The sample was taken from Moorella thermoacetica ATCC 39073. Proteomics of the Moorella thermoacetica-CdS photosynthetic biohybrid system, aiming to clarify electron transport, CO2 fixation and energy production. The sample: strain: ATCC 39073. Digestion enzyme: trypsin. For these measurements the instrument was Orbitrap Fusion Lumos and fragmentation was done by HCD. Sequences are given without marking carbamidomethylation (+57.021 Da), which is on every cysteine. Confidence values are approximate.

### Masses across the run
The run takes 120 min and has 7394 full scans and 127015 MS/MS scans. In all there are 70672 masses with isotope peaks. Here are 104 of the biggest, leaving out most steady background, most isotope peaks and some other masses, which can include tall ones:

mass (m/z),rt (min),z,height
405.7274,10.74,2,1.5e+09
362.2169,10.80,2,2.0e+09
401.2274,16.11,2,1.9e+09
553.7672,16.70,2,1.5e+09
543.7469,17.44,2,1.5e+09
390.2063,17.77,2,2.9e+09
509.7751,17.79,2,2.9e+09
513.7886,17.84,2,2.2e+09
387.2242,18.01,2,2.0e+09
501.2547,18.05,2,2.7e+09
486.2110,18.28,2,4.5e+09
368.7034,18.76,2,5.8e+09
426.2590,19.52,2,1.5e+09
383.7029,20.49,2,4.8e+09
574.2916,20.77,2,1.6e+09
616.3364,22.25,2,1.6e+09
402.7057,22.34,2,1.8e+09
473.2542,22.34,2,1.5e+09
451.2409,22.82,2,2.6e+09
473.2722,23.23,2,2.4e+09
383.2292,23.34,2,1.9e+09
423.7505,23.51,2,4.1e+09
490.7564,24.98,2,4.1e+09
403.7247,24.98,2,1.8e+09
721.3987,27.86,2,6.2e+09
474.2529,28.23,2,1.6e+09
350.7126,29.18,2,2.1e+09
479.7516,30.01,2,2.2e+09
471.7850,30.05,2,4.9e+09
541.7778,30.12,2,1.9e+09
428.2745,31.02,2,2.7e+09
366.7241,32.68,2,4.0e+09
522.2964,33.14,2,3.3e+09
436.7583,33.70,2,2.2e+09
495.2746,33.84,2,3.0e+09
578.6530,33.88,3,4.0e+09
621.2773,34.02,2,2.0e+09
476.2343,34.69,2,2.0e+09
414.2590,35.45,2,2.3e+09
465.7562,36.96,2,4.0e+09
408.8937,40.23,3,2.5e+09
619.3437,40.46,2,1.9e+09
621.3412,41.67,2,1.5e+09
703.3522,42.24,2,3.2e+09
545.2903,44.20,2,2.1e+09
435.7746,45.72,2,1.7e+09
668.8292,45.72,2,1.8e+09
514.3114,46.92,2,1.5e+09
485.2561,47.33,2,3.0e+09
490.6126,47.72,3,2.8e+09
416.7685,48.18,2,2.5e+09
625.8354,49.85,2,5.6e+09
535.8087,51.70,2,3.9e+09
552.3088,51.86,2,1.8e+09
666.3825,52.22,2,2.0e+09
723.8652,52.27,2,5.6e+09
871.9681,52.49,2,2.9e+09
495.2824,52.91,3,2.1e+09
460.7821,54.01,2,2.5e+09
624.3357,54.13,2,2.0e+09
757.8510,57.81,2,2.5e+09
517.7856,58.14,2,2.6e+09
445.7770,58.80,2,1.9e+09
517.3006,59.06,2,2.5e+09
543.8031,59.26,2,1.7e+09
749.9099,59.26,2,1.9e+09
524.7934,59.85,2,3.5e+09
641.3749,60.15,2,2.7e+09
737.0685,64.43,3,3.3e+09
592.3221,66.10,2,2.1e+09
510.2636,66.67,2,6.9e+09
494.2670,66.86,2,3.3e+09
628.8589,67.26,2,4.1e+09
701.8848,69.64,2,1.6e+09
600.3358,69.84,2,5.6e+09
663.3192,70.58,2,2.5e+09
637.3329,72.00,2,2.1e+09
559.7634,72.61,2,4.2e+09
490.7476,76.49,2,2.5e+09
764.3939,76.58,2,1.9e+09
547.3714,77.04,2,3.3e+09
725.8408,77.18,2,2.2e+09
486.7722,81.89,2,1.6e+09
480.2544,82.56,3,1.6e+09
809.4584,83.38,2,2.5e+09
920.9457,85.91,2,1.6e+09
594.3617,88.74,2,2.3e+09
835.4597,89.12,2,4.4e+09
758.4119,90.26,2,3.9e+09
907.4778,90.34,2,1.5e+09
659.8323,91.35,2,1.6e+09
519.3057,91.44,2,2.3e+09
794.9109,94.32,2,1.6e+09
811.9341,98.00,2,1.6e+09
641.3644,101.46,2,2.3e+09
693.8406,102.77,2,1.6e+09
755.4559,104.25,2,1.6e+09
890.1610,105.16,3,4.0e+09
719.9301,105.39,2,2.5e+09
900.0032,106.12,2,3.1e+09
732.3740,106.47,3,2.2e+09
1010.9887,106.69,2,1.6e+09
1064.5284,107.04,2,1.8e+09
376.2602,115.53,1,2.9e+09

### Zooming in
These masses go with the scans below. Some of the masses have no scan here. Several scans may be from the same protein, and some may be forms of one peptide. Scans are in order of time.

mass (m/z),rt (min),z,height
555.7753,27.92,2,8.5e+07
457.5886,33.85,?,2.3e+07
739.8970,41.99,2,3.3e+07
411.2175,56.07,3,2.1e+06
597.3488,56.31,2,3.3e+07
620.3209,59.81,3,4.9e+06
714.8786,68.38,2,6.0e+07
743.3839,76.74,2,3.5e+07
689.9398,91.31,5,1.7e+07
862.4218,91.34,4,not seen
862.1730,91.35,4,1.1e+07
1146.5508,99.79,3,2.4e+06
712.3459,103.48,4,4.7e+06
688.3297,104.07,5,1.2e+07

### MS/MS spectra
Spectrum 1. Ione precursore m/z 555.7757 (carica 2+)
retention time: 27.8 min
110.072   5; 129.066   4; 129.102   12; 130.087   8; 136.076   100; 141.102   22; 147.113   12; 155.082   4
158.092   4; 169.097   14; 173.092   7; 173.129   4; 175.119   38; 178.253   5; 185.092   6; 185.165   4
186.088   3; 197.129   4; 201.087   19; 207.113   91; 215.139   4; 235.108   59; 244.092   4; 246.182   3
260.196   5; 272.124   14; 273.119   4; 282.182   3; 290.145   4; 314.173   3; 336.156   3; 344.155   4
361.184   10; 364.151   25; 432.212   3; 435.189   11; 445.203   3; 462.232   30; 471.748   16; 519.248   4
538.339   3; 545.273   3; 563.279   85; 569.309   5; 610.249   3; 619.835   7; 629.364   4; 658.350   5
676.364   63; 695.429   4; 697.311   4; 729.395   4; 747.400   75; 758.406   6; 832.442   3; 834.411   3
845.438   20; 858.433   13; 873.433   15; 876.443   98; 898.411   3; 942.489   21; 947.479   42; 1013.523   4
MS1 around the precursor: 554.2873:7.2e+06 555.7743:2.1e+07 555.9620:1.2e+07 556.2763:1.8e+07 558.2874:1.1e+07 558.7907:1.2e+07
Assignments: 175.119 = y1; 290.145 = y2; 361.184 = y3; 462.232 = y4; 563.279 = y5; 676.364 = y6; 747.400 = y7; 876.443 = y8; 947.479 = y9; 235.108 = b2; 364.151 = b3; 435.189 = b4; 158.092 = y1-NH3; 273.119 = y2-NH3; 344.155 = y3-NH3; 445.203 = y4-NH3; 545.273 = y5-H2O; 658.350 = y6-H2O; 729.395 = y7-H2O; 858.433 = y8-H2O; 207.113 = a2; 336.156 = a3; 155.082 = internal TA-H2O; 173.092 = internal TA; 197.129 = internal LT-H2O; 201.087 = internal AE; 215.139 = internal LT; 272.124 = internal AEA; 314.173 = internal EAL; 136.076 = Y immonium
Top candidate: YAEALTTADR (firm)
Protein: Glutamine synthetase (Moth_1294, Q2RIY1)

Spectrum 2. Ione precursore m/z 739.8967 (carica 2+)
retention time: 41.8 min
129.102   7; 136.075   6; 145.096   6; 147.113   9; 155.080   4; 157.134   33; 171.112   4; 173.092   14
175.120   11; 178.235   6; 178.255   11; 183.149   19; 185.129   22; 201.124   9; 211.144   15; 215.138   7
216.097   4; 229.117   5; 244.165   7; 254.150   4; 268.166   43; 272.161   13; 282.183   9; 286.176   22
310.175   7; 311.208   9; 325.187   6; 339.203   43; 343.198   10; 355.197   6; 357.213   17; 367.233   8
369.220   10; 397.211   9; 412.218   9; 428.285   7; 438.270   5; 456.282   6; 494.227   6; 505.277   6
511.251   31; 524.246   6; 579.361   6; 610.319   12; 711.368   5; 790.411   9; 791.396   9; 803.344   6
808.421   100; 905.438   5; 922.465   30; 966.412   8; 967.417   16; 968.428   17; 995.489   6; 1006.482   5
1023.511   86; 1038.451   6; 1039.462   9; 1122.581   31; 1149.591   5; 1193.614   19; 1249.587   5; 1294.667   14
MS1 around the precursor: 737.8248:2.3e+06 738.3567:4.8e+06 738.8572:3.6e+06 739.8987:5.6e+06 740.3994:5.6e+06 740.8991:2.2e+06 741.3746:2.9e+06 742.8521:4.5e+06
Assignments: 147.113 = y1; 310.175 = y2; 397.211 = y3; 511.251 = y4; 610.319 = y5; 711.368 = y6; 808.421 = y7; 922.465 = y8; 1023.511 = y9; 1122.581 = y10; 1193.614 = y11; 1294.667 = y12; 185.129 = b2; 286.176 = b3; 357.213 = b4; 456.282 = b5; 129.102 = y1-H2O; 494.227 = y4-NH3; 790.411 = y7-H2O; 791.396 = y7-NH3; 905.438 = y8-NH3; 1006.482 = y9-NH3; 268.166 = b3-H2O; 339.203 = b4-H2O; 438.270 = b5-H2O; 157.134 = a2; 428.285 = a5; 145.096 = internal TA-CO; 155.080 = internal TA-H2O; 171.112 = internal AV; 173.092 = internal TA; 201.124 = internal VT; 215.138 = internal LT; 216.097 = internal TN; 254.150 = internal TAV-H2O; 272.161 = internal TAV; 412.218 = internal VTNP; 136.075 = Y immonium
Top candidate: ALTAVTNPTVNSYK (firm)
Protein: Glutamine synthetase (Moth_1294, Q2RIY1)

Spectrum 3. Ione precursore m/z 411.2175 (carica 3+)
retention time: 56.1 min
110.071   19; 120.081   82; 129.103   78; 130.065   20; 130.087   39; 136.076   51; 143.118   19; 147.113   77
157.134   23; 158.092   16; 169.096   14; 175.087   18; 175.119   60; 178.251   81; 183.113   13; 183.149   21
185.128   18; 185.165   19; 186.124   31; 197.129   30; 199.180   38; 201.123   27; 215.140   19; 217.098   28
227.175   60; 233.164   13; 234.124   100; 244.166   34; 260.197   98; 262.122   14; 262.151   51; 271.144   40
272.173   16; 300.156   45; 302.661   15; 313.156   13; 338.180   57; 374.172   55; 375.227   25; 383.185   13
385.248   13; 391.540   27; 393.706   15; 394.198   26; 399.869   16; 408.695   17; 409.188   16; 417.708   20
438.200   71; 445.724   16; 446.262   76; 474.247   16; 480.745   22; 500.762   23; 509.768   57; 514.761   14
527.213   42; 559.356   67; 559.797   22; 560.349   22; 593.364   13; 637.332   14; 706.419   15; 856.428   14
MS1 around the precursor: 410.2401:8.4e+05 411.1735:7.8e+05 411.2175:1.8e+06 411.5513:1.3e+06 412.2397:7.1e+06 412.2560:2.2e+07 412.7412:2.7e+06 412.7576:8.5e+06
Assignments: 147.113 = y1; 244.166 = y2; 417.708 = y7 2+; 474.247 = y8 2+; 509.768 = y9 2+; 129.103 = y1-H2O; 130.087 = y1-NH3; 409.188 = y7-NH3 2+; 500.762 = y9-H2O 2+; 186.124 = a2
Top candidate: NVAIPVDQLPK with a calcium ion in place of two protons (+37.947 Da); the site is not settled (good)
Protein: Glutamine synthetase (Moth_1294, Q2RIY1)

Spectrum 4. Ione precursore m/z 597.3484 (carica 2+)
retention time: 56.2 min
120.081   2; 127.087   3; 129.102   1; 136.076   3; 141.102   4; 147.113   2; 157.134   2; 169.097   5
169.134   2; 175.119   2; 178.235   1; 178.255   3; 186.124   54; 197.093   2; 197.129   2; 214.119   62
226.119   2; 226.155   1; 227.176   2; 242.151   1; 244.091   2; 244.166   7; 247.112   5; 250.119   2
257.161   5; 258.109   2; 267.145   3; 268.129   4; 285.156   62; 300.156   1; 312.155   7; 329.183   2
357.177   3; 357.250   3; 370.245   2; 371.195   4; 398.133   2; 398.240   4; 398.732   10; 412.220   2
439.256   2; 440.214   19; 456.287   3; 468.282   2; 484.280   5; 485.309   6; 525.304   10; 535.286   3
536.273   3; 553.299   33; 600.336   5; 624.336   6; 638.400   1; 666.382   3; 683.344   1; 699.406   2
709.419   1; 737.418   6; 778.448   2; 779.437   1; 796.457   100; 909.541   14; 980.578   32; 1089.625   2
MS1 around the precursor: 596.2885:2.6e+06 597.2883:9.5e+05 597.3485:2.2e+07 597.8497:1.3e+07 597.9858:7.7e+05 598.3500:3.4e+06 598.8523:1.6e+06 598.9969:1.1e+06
Against scan 3, the neutral mass is about 37.95 Da lighter. The peaks in common include scan 3's y1 and y2. Moved by the same mass, divided by the ion's charge: scan 3's y7 2+ to 398.732.
Assignments: 147.113 = y1; 244.166 = y2; 357.250 = y3; 485.309 = y4; 600.336 = y5; 699.406 = y6; 796.457 = y7; 398.732 = y7 2+; 909.541 = y8; 980.578 = y9; 214.119 = b2; 285.156 = b3; 398.240 = b4; 129.102 = y1-H2O; 226.155 = y2-H2O; 468.282 = y4-NH3; 778.448 = y7-H2O; 779.437 = y7-NH3; 197.093 = b2-NH3; 267.145 = b3-H2O; 268.129 = b3-NH3; 186.124 = a2; 257.161 = a3; 370.245 = a4; 169.134 = internal PV-CO; 197.129 = internal PV; 242.151 = internal QL; 244.091 = internal DQ; 312.155 = internal PVD; 357.177 = internal DQL; 440.214 = internal PVDQ; 553.299 = internal PVDQL
Top candidate: NVAIPVDQLPK (firm)
Protein: Glutamine synthetase (Moth_1294, Q2RIY1)

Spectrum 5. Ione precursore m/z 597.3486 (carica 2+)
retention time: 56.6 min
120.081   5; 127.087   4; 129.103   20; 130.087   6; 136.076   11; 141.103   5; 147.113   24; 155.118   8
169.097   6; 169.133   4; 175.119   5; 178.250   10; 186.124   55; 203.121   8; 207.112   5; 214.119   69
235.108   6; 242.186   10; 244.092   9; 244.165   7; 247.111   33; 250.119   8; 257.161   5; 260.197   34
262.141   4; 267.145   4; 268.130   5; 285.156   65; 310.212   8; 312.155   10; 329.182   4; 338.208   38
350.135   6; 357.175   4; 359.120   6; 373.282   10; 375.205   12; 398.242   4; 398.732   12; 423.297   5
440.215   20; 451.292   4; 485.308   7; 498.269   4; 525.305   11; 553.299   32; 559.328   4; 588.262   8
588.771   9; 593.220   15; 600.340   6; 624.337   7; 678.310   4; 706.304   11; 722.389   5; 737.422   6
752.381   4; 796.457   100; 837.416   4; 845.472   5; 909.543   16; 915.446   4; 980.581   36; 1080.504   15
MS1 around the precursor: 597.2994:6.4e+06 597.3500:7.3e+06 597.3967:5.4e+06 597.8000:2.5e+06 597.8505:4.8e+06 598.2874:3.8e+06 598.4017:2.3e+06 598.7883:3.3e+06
The same precursor as scan 4 and at about the same time. Recurring here: that scan's y1, y2, y4, y5, y7, y7 2+, y8 and y9.
Assignments: 147.113 = y1; 244.165 = y2; 485.308 = y4; 600.340 = y5; 796.457 = y7; 398.732 = y7 2+; 909.543 = y8; 980.581 = y9; 214.119 = b2; 285.156 = b3; 398.242 = b4; 129.103 = y1-H2O; 130.087 = y1-NH3; 267.145 = b3-H2O; 268.130 = b3-NH3; 186.124 = a2; 257.161 = a3; 244.092 = internal DQ; 310.212 = internal IPV; 312.155 = internal PVD; 357.175 = internal DQL; 440.215 = internal PVDQ; 553.299 = internal PVDQL
Top candidate: NVAIPVDQLPK (firm)
Protein: Glutamine synthetase (Moth_1294, Q2RIY1)

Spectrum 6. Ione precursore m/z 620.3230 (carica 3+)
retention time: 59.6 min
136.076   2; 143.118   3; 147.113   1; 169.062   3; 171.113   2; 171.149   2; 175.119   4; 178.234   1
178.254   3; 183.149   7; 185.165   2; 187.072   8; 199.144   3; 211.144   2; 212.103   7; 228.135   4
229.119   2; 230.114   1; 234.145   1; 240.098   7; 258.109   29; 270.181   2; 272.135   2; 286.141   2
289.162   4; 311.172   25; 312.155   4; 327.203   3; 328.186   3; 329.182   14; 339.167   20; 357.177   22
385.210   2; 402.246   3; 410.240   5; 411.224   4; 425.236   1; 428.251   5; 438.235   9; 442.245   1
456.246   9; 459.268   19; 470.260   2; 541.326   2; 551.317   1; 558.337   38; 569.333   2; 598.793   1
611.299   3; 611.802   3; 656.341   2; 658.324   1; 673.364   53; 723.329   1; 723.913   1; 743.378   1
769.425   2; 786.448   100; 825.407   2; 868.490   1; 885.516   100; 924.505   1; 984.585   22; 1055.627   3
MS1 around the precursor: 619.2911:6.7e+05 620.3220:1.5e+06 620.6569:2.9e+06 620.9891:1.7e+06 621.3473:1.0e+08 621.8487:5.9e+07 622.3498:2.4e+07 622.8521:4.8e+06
Assignments: 147.113 = y1; 234.145 = y2; 658.324 = y13 2+; 743.378 = y15 2+; 211.144 = b2; 183.149 = a2; 136.076 = Y immonium
Top candidate: PIYGINGSGMHANLSLSK (speculative)
Protein: Glutamine synthetase (Moth_1294, Q2RIY1), if the peptide is right

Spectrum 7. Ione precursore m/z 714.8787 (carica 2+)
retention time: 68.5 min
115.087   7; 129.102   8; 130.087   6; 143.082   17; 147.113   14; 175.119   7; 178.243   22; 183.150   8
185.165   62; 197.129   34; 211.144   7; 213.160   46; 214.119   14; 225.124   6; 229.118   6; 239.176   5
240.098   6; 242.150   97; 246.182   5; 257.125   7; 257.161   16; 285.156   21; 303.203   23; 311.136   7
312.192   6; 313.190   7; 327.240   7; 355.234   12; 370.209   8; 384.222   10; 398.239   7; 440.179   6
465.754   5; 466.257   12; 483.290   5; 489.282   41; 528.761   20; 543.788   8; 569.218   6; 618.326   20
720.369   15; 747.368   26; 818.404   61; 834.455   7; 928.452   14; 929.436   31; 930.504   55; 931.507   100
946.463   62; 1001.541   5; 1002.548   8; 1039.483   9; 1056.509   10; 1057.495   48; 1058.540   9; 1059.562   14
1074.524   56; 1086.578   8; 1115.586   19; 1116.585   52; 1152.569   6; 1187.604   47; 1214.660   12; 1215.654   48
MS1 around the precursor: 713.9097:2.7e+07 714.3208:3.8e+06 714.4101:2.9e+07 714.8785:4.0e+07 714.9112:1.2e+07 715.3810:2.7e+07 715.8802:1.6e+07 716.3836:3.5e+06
Assignments: 147.113 = y1; 246.182 = y2; 303.203 = y3; 489.282 = y4; 618.326 = y5; 747.368 = y6; 818.404 = y7; 946.463 = y8; 1074.524 = y9; 1187.604 = y10; 143.082 = b2; 242.150 = b3; 355.234 = b4; 483.290 = b5; 129.102 = y1-H2O; 130.087 = y1-NH3; 928.452 = y8-H2O; 929.436 = y8-NH3; 1056.509 = y9-H2O; 1057.495 = y9-NH3; 528.761 = y9-H2O 2+; 115.087 = a2; 327.240 = a4; 257.125 = internal QQ; 370.209 = internal LQQ
Top candidate: AAVLQQAEEWGVK (firm)
Protein: Glutamine synthetase (Moth_1294, Q2RIY1)
Apparently also in the isolation window: VIVGGAPITPEFAR/2 at m/z 713.91, with 175.119 = y1; 213.160 = b2; 720.369 = y6; 930.504 = y8; 1001.541 = y9; 1115.586 = y11; 1214.660 = y12

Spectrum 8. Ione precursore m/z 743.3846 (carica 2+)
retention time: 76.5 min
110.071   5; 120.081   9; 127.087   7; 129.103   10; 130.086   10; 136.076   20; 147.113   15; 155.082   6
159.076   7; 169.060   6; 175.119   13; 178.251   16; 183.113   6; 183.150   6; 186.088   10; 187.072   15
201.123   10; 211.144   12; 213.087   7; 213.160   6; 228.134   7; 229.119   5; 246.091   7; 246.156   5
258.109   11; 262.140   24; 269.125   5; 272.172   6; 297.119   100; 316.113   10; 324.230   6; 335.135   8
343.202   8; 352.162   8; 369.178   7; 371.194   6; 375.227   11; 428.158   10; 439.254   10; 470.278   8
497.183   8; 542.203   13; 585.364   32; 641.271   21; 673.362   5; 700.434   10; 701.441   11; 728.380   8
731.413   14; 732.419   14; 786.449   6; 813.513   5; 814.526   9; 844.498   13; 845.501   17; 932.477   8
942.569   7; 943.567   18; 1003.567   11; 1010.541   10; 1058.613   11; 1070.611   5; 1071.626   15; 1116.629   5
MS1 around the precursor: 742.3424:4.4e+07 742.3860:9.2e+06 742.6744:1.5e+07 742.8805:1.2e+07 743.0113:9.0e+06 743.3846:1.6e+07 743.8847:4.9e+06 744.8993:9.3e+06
Assignments: no ion series assigned
Top candidate: no reliable match

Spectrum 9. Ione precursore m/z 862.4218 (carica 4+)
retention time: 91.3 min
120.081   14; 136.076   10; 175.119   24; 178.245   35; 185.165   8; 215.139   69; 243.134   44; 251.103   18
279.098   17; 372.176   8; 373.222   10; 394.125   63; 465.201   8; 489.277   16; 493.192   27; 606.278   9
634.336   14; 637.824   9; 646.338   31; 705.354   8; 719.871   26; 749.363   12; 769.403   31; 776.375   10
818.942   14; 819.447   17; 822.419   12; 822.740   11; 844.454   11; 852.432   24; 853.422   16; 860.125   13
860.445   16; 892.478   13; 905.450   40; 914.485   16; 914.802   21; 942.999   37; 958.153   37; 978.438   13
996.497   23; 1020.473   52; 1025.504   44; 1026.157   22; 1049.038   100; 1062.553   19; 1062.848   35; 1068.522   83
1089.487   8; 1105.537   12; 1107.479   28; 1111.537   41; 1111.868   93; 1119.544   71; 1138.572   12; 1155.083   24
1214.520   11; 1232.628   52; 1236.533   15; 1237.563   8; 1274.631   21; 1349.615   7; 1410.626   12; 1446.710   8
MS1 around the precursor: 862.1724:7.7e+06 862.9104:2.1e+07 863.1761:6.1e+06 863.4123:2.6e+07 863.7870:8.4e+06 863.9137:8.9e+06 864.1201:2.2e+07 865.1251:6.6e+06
Assignments: 175.119 = y1; 489.277 = y5; 852.432 = y8; 646.338 = y11 2+; 719.871 = y12 2+; 769.403 = y13 2+; 818.942 = y14 2+; 892.478 = y15 2+; 942.999 = y16 2+; 1049.038 = y18 2+; 1155.083 = y20 2+; 822.419 = y21 3+; 860.125 = y22 3+; 914.485 = y23 3+; 958.153 = y24 3+; 996.497 = y25 3+; 1025.504 = y26 3+; 1068.522 = y27 3+; 1111.537 = y28 3+; 243.134 = b2; 372.176 = b3; 1349.615 = b11; 1274.631 = y11-NH3; 637.824 = y11-NH3 2+; 215.139 = a2; 120.081 = F immonium; 136.076 = Y immonium; 819.447 = y14 2+ 13C; 1111.868 = y28 3+ 13C
Top candidate: IEESDMYLRPDPDTFVVFPWRPHEGSVAR picked at isotope +1 (firm)
Protein: Glutamine synthetase (Moth_1294, Q2RIY1)

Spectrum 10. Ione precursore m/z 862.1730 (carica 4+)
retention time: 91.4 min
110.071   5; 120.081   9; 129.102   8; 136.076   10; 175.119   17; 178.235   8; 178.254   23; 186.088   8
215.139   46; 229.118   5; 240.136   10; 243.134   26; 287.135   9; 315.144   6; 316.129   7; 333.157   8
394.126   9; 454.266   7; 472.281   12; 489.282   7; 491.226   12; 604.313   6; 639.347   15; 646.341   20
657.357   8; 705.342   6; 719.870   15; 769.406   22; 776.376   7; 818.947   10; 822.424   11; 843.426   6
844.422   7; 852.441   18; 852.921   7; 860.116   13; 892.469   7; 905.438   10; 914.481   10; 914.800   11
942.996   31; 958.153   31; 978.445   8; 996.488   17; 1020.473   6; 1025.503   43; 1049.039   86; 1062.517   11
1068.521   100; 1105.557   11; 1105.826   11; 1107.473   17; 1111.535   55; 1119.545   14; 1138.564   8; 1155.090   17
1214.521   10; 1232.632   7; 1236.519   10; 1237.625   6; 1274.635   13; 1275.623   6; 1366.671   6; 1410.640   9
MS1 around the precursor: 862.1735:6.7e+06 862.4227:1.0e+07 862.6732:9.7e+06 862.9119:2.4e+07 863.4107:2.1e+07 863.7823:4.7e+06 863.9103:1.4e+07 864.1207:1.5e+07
Assignments: 175.119 = y1; 489.282 = y5; 852.441 = y8; 646.341 = y11 2+; 719.870 = y12 2+; 769.406 = y13 2+; 818.947 = y14 2+; 892.469 = y15 2+; 942.996 = y16 2+; 1049.039 = y18 2+; 1155.090 = y20 2+; 822.424 = y21 3+; 860.116 = y22 3+; 914.481 = y23 3+; 958.153 = y24 3+; 996.488 = y25 3+; 1025.503 = y26 3+; 1068.521 = y27 3+; 1111.535 = y28 3+; 243.134 = b2; 1274.635 = y11-NH3; 215.139 = a2; 110.071 = H immonium; 120.081 = F immonium; 136.076 = Y immonium
Top candidate: IEESDMYLRPDPDTFVVFPWRPHEGSVAR (firm)
Protein: Glutamine synthetase (Moth_1294, Q2RIY1)
Apparently also in the isolation window: DYDVIVDGVDNFPTR/2 at m/z 862.91, with 394.126 = b3; 1020.473 = y9; 1119.545 = y10; 1232.632 = y11

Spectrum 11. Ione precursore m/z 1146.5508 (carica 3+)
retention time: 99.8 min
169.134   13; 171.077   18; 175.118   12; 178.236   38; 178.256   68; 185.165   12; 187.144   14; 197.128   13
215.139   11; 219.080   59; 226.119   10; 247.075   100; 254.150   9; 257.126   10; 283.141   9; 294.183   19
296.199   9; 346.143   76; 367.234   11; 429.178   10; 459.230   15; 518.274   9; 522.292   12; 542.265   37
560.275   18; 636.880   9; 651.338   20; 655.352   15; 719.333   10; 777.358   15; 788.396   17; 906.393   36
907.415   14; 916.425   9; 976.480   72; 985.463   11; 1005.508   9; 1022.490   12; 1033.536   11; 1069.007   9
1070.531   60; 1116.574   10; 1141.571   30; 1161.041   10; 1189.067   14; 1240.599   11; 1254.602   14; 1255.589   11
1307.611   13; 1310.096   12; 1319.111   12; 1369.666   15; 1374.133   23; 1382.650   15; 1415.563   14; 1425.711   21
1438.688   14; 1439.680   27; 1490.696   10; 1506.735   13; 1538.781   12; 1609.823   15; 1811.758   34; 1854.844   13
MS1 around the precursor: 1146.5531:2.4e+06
Assignments: 294.183 = y2; 522.292 = y4; 651.338 = y5; 788.396 = y6; 1070.531 = y9; 1141.571 = y10; 1369.666 = y12; 1506.735 = y13; 1022.490 = y18 2+; 1189.067 = y21 2+; 1254.602 = y22 2+; 1439.680 = y25 2+; 247.075 = b2; 346.143 = b3; 459.230 = b4; 560.275 = b5; 1310.096 = y23-NH3 2+; 1374.133 = y24-H2O 2+; 542.265 = b5-H2O; 655.352 = b6-H2O; 1490.696 = b13-NH3; 219.080 = a2; 187.144 = internal LT-CO; 197.128 = internal LT-H2O; 215.139 = internal LT; 226.119 = internal APG; 283.141 = internal PGQ
Top candidate: DMVLTLEQMGFEIEASHHEVAPGQHEIDFK (tentative); else DMVLTLQQMGFEIEASHHEVAPGQHEIDFK picked at isotope +1 (tentative)
The fragments do not clearly separate these candidates.
Protein: Glutamine synthetase (Moth_1294, Q2RIY1), if the peptide is right

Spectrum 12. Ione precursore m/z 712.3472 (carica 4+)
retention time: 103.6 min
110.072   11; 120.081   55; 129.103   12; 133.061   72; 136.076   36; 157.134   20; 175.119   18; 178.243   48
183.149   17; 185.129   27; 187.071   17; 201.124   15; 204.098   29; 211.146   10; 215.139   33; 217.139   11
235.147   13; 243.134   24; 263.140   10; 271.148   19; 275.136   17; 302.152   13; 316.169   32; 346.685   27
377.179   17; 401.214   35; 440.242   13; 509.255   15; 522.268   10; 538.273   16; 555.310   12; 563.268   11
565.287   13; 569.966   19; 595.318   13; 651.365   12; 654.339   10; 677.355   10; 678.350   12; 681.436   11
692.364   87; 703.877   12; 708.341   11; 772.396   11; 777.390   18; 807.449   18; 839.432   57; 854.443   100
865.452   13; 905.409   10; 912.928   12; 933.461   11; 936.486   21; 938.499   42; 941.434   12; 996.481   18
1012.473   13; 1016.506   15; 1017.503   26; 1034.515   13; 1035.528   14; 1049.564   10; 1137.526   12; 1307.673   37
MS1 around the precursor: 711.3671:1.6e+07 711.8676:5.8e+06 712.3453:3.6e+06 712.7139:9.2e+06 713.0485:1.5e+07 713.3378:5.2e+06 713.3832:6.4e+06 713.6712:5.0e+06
Assignments: 595.318 = y4; 692.364 = y5; 346.685 = y5 2+; 839.432 = y6; 938.499 = y7; 538.273 = y13 3+; 243.134 = b2; 1137.526 = b9; 905.409 = b15 2+; 215.139 = a2; 440.242 = internal PWR; 110.072 = H immonium; 120.081 = F immonium; 136.076 = Y immonium
Top candidate: IEESDMYLRPDPDTFVVFPWRPH (good)
Protein: Glutamine synthetase (Moth_1294, Q2RIY1)

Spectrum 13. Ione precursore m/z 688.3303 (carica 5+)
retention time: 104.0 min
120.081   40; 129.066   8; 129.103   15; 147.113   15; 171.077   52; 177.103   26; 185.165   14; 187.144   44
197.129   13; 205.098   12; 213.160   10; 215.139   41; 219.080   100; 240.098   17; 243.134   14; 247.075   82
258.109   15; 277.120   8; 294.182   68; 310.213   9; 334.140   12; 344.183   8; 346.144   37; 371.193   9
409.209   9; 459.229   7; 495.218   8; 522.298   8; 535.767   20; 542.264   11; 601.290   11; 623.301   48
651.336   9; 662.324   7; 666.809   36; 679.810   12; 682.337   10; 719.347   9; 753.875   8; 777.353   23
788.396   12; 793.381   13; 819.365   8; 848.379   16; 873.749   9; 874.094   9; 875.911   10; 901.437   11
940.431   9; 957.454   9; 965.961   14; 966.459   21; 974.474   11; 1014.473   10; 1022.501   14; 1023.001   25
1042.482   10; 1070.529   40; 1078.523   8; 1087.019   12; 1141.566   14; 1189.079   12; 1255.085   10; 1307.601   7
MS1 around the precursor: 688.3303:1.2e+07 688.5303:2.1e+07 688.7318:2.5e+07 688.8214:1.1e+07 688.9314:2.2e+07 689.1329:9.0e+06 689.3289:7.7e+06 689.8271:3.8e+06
Assignments: 147.113 = y1; 294.182 = y2; 409.209 = y3; 522.298 = y4; 651.336 = y5; 788.396 = y6; 1070.529 = y9; 535.767 = y9 2+; 1141.566 = y10; 753.875 = y13 2+; 901.437 = y16 2+; 601.290 = y16 3+; 965.961 = y17 2+; 1022.501 = y18 2+; 1087.019 = y19 2+; 247.075 = b2; 346.144 = b3; 459.229 = b4; 966.459 = b17 2+; 129.103 = y1-H2O; 542.264 = b5-H2O; 219.080 = a2; 177.103 = internal GF-CO; 185.165 = internal VL-CO; 187.144 = internal LT-CO; 197.129 = internal LT-H2O; 205.098 = internal GF; 213.160 = internal VL; 215.139 = internal LT; 240.098 = internal EQ-H2O; 243.134 = internal LE; 258.109 = internal EQ; 277.120 = internal FE; 334.140 = internal GFE; 344.183 = internal TLE; 371.193 = internal LEQ; 495.218 = internal HEID; 662.324 = internal PGQHEI; 120.081 = F immonium; 1023.001 = y18 2+ 13C
Top candidate: DMVLTLEQMGFEIEASHHEVAPGQHEIDFK (firm)
Protein: Glutamine synthetase (Moth_1294, Q2RIY1)

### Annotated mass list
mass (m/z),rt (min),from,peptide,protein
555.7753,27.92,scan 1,YAEALTTADR,Glutamine synthetase (Q2RIY1)
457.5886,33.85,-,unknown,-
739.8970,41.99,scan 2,ALTAVTNPTVNSYK,Glutamine synthetase (Q2RIY1)
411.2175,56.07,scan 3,"NVAIPVDQLPK, carrying a calcium ion in place of two protons (+37.947 Da) at an undetermined site",Glutamine synthetase (Q2RIY1)
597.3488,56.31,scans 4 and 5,NVAIPVDQLPK,Glutamine synthetase (Q2RIY1)
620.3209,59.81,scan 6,PIYGINGSGMHANLSLSK (only a guess),"Glutamine synthetase (Q2RIY1), if the peptide is right"
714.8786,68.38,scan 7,AAVLQQAEEWGVK,Glutamine synthetase (Q2RIY1)
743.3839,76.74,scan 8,unknown,-
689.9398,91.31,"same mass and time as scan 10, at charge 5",IEESDMYLRPDPDTFVVFPWRPHEGSVAR,Glutamine synthetase (Q2RIY1)
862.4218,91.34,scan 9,IEESDMYLRPDPDTFVVFPWRPHEGSVAR picked at isotope +1,Glutamine synthetase (Q2RIY1)
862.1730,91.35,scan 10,IEESDMYLRPDPDTFVVFPWRPHEGSVAR,Glutamine synthetase (Q2RIY1)
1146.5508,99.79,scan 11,DMVLTLEQMGFEIEASHHEVAPGQHEIDFK (uncertain),"Glutamine synthetase (Q2RIY1), if the peptide is right"
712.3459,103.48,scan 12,IEESDMYLRPDPDTFVVFPWRPH,Glutamine synthetase (Q2RIY1)
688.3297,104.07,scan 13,DMVLTLEQMGFEIEASHHEVAPGQHEIDFK,Glutamine synthetase (Q2RIY1)

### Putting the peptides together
- Scans 1, 2, 3, 4, 5, 7, 9, 10, 12 and 13: 7 peptides of Glutamine synthetase (Moth_1294, Q2RIY1). These scans cover residues 8-20, 35-45, 64-92, 171-210 and 284-297 of its 444 residues. Scans 6 and 11 may belong here too.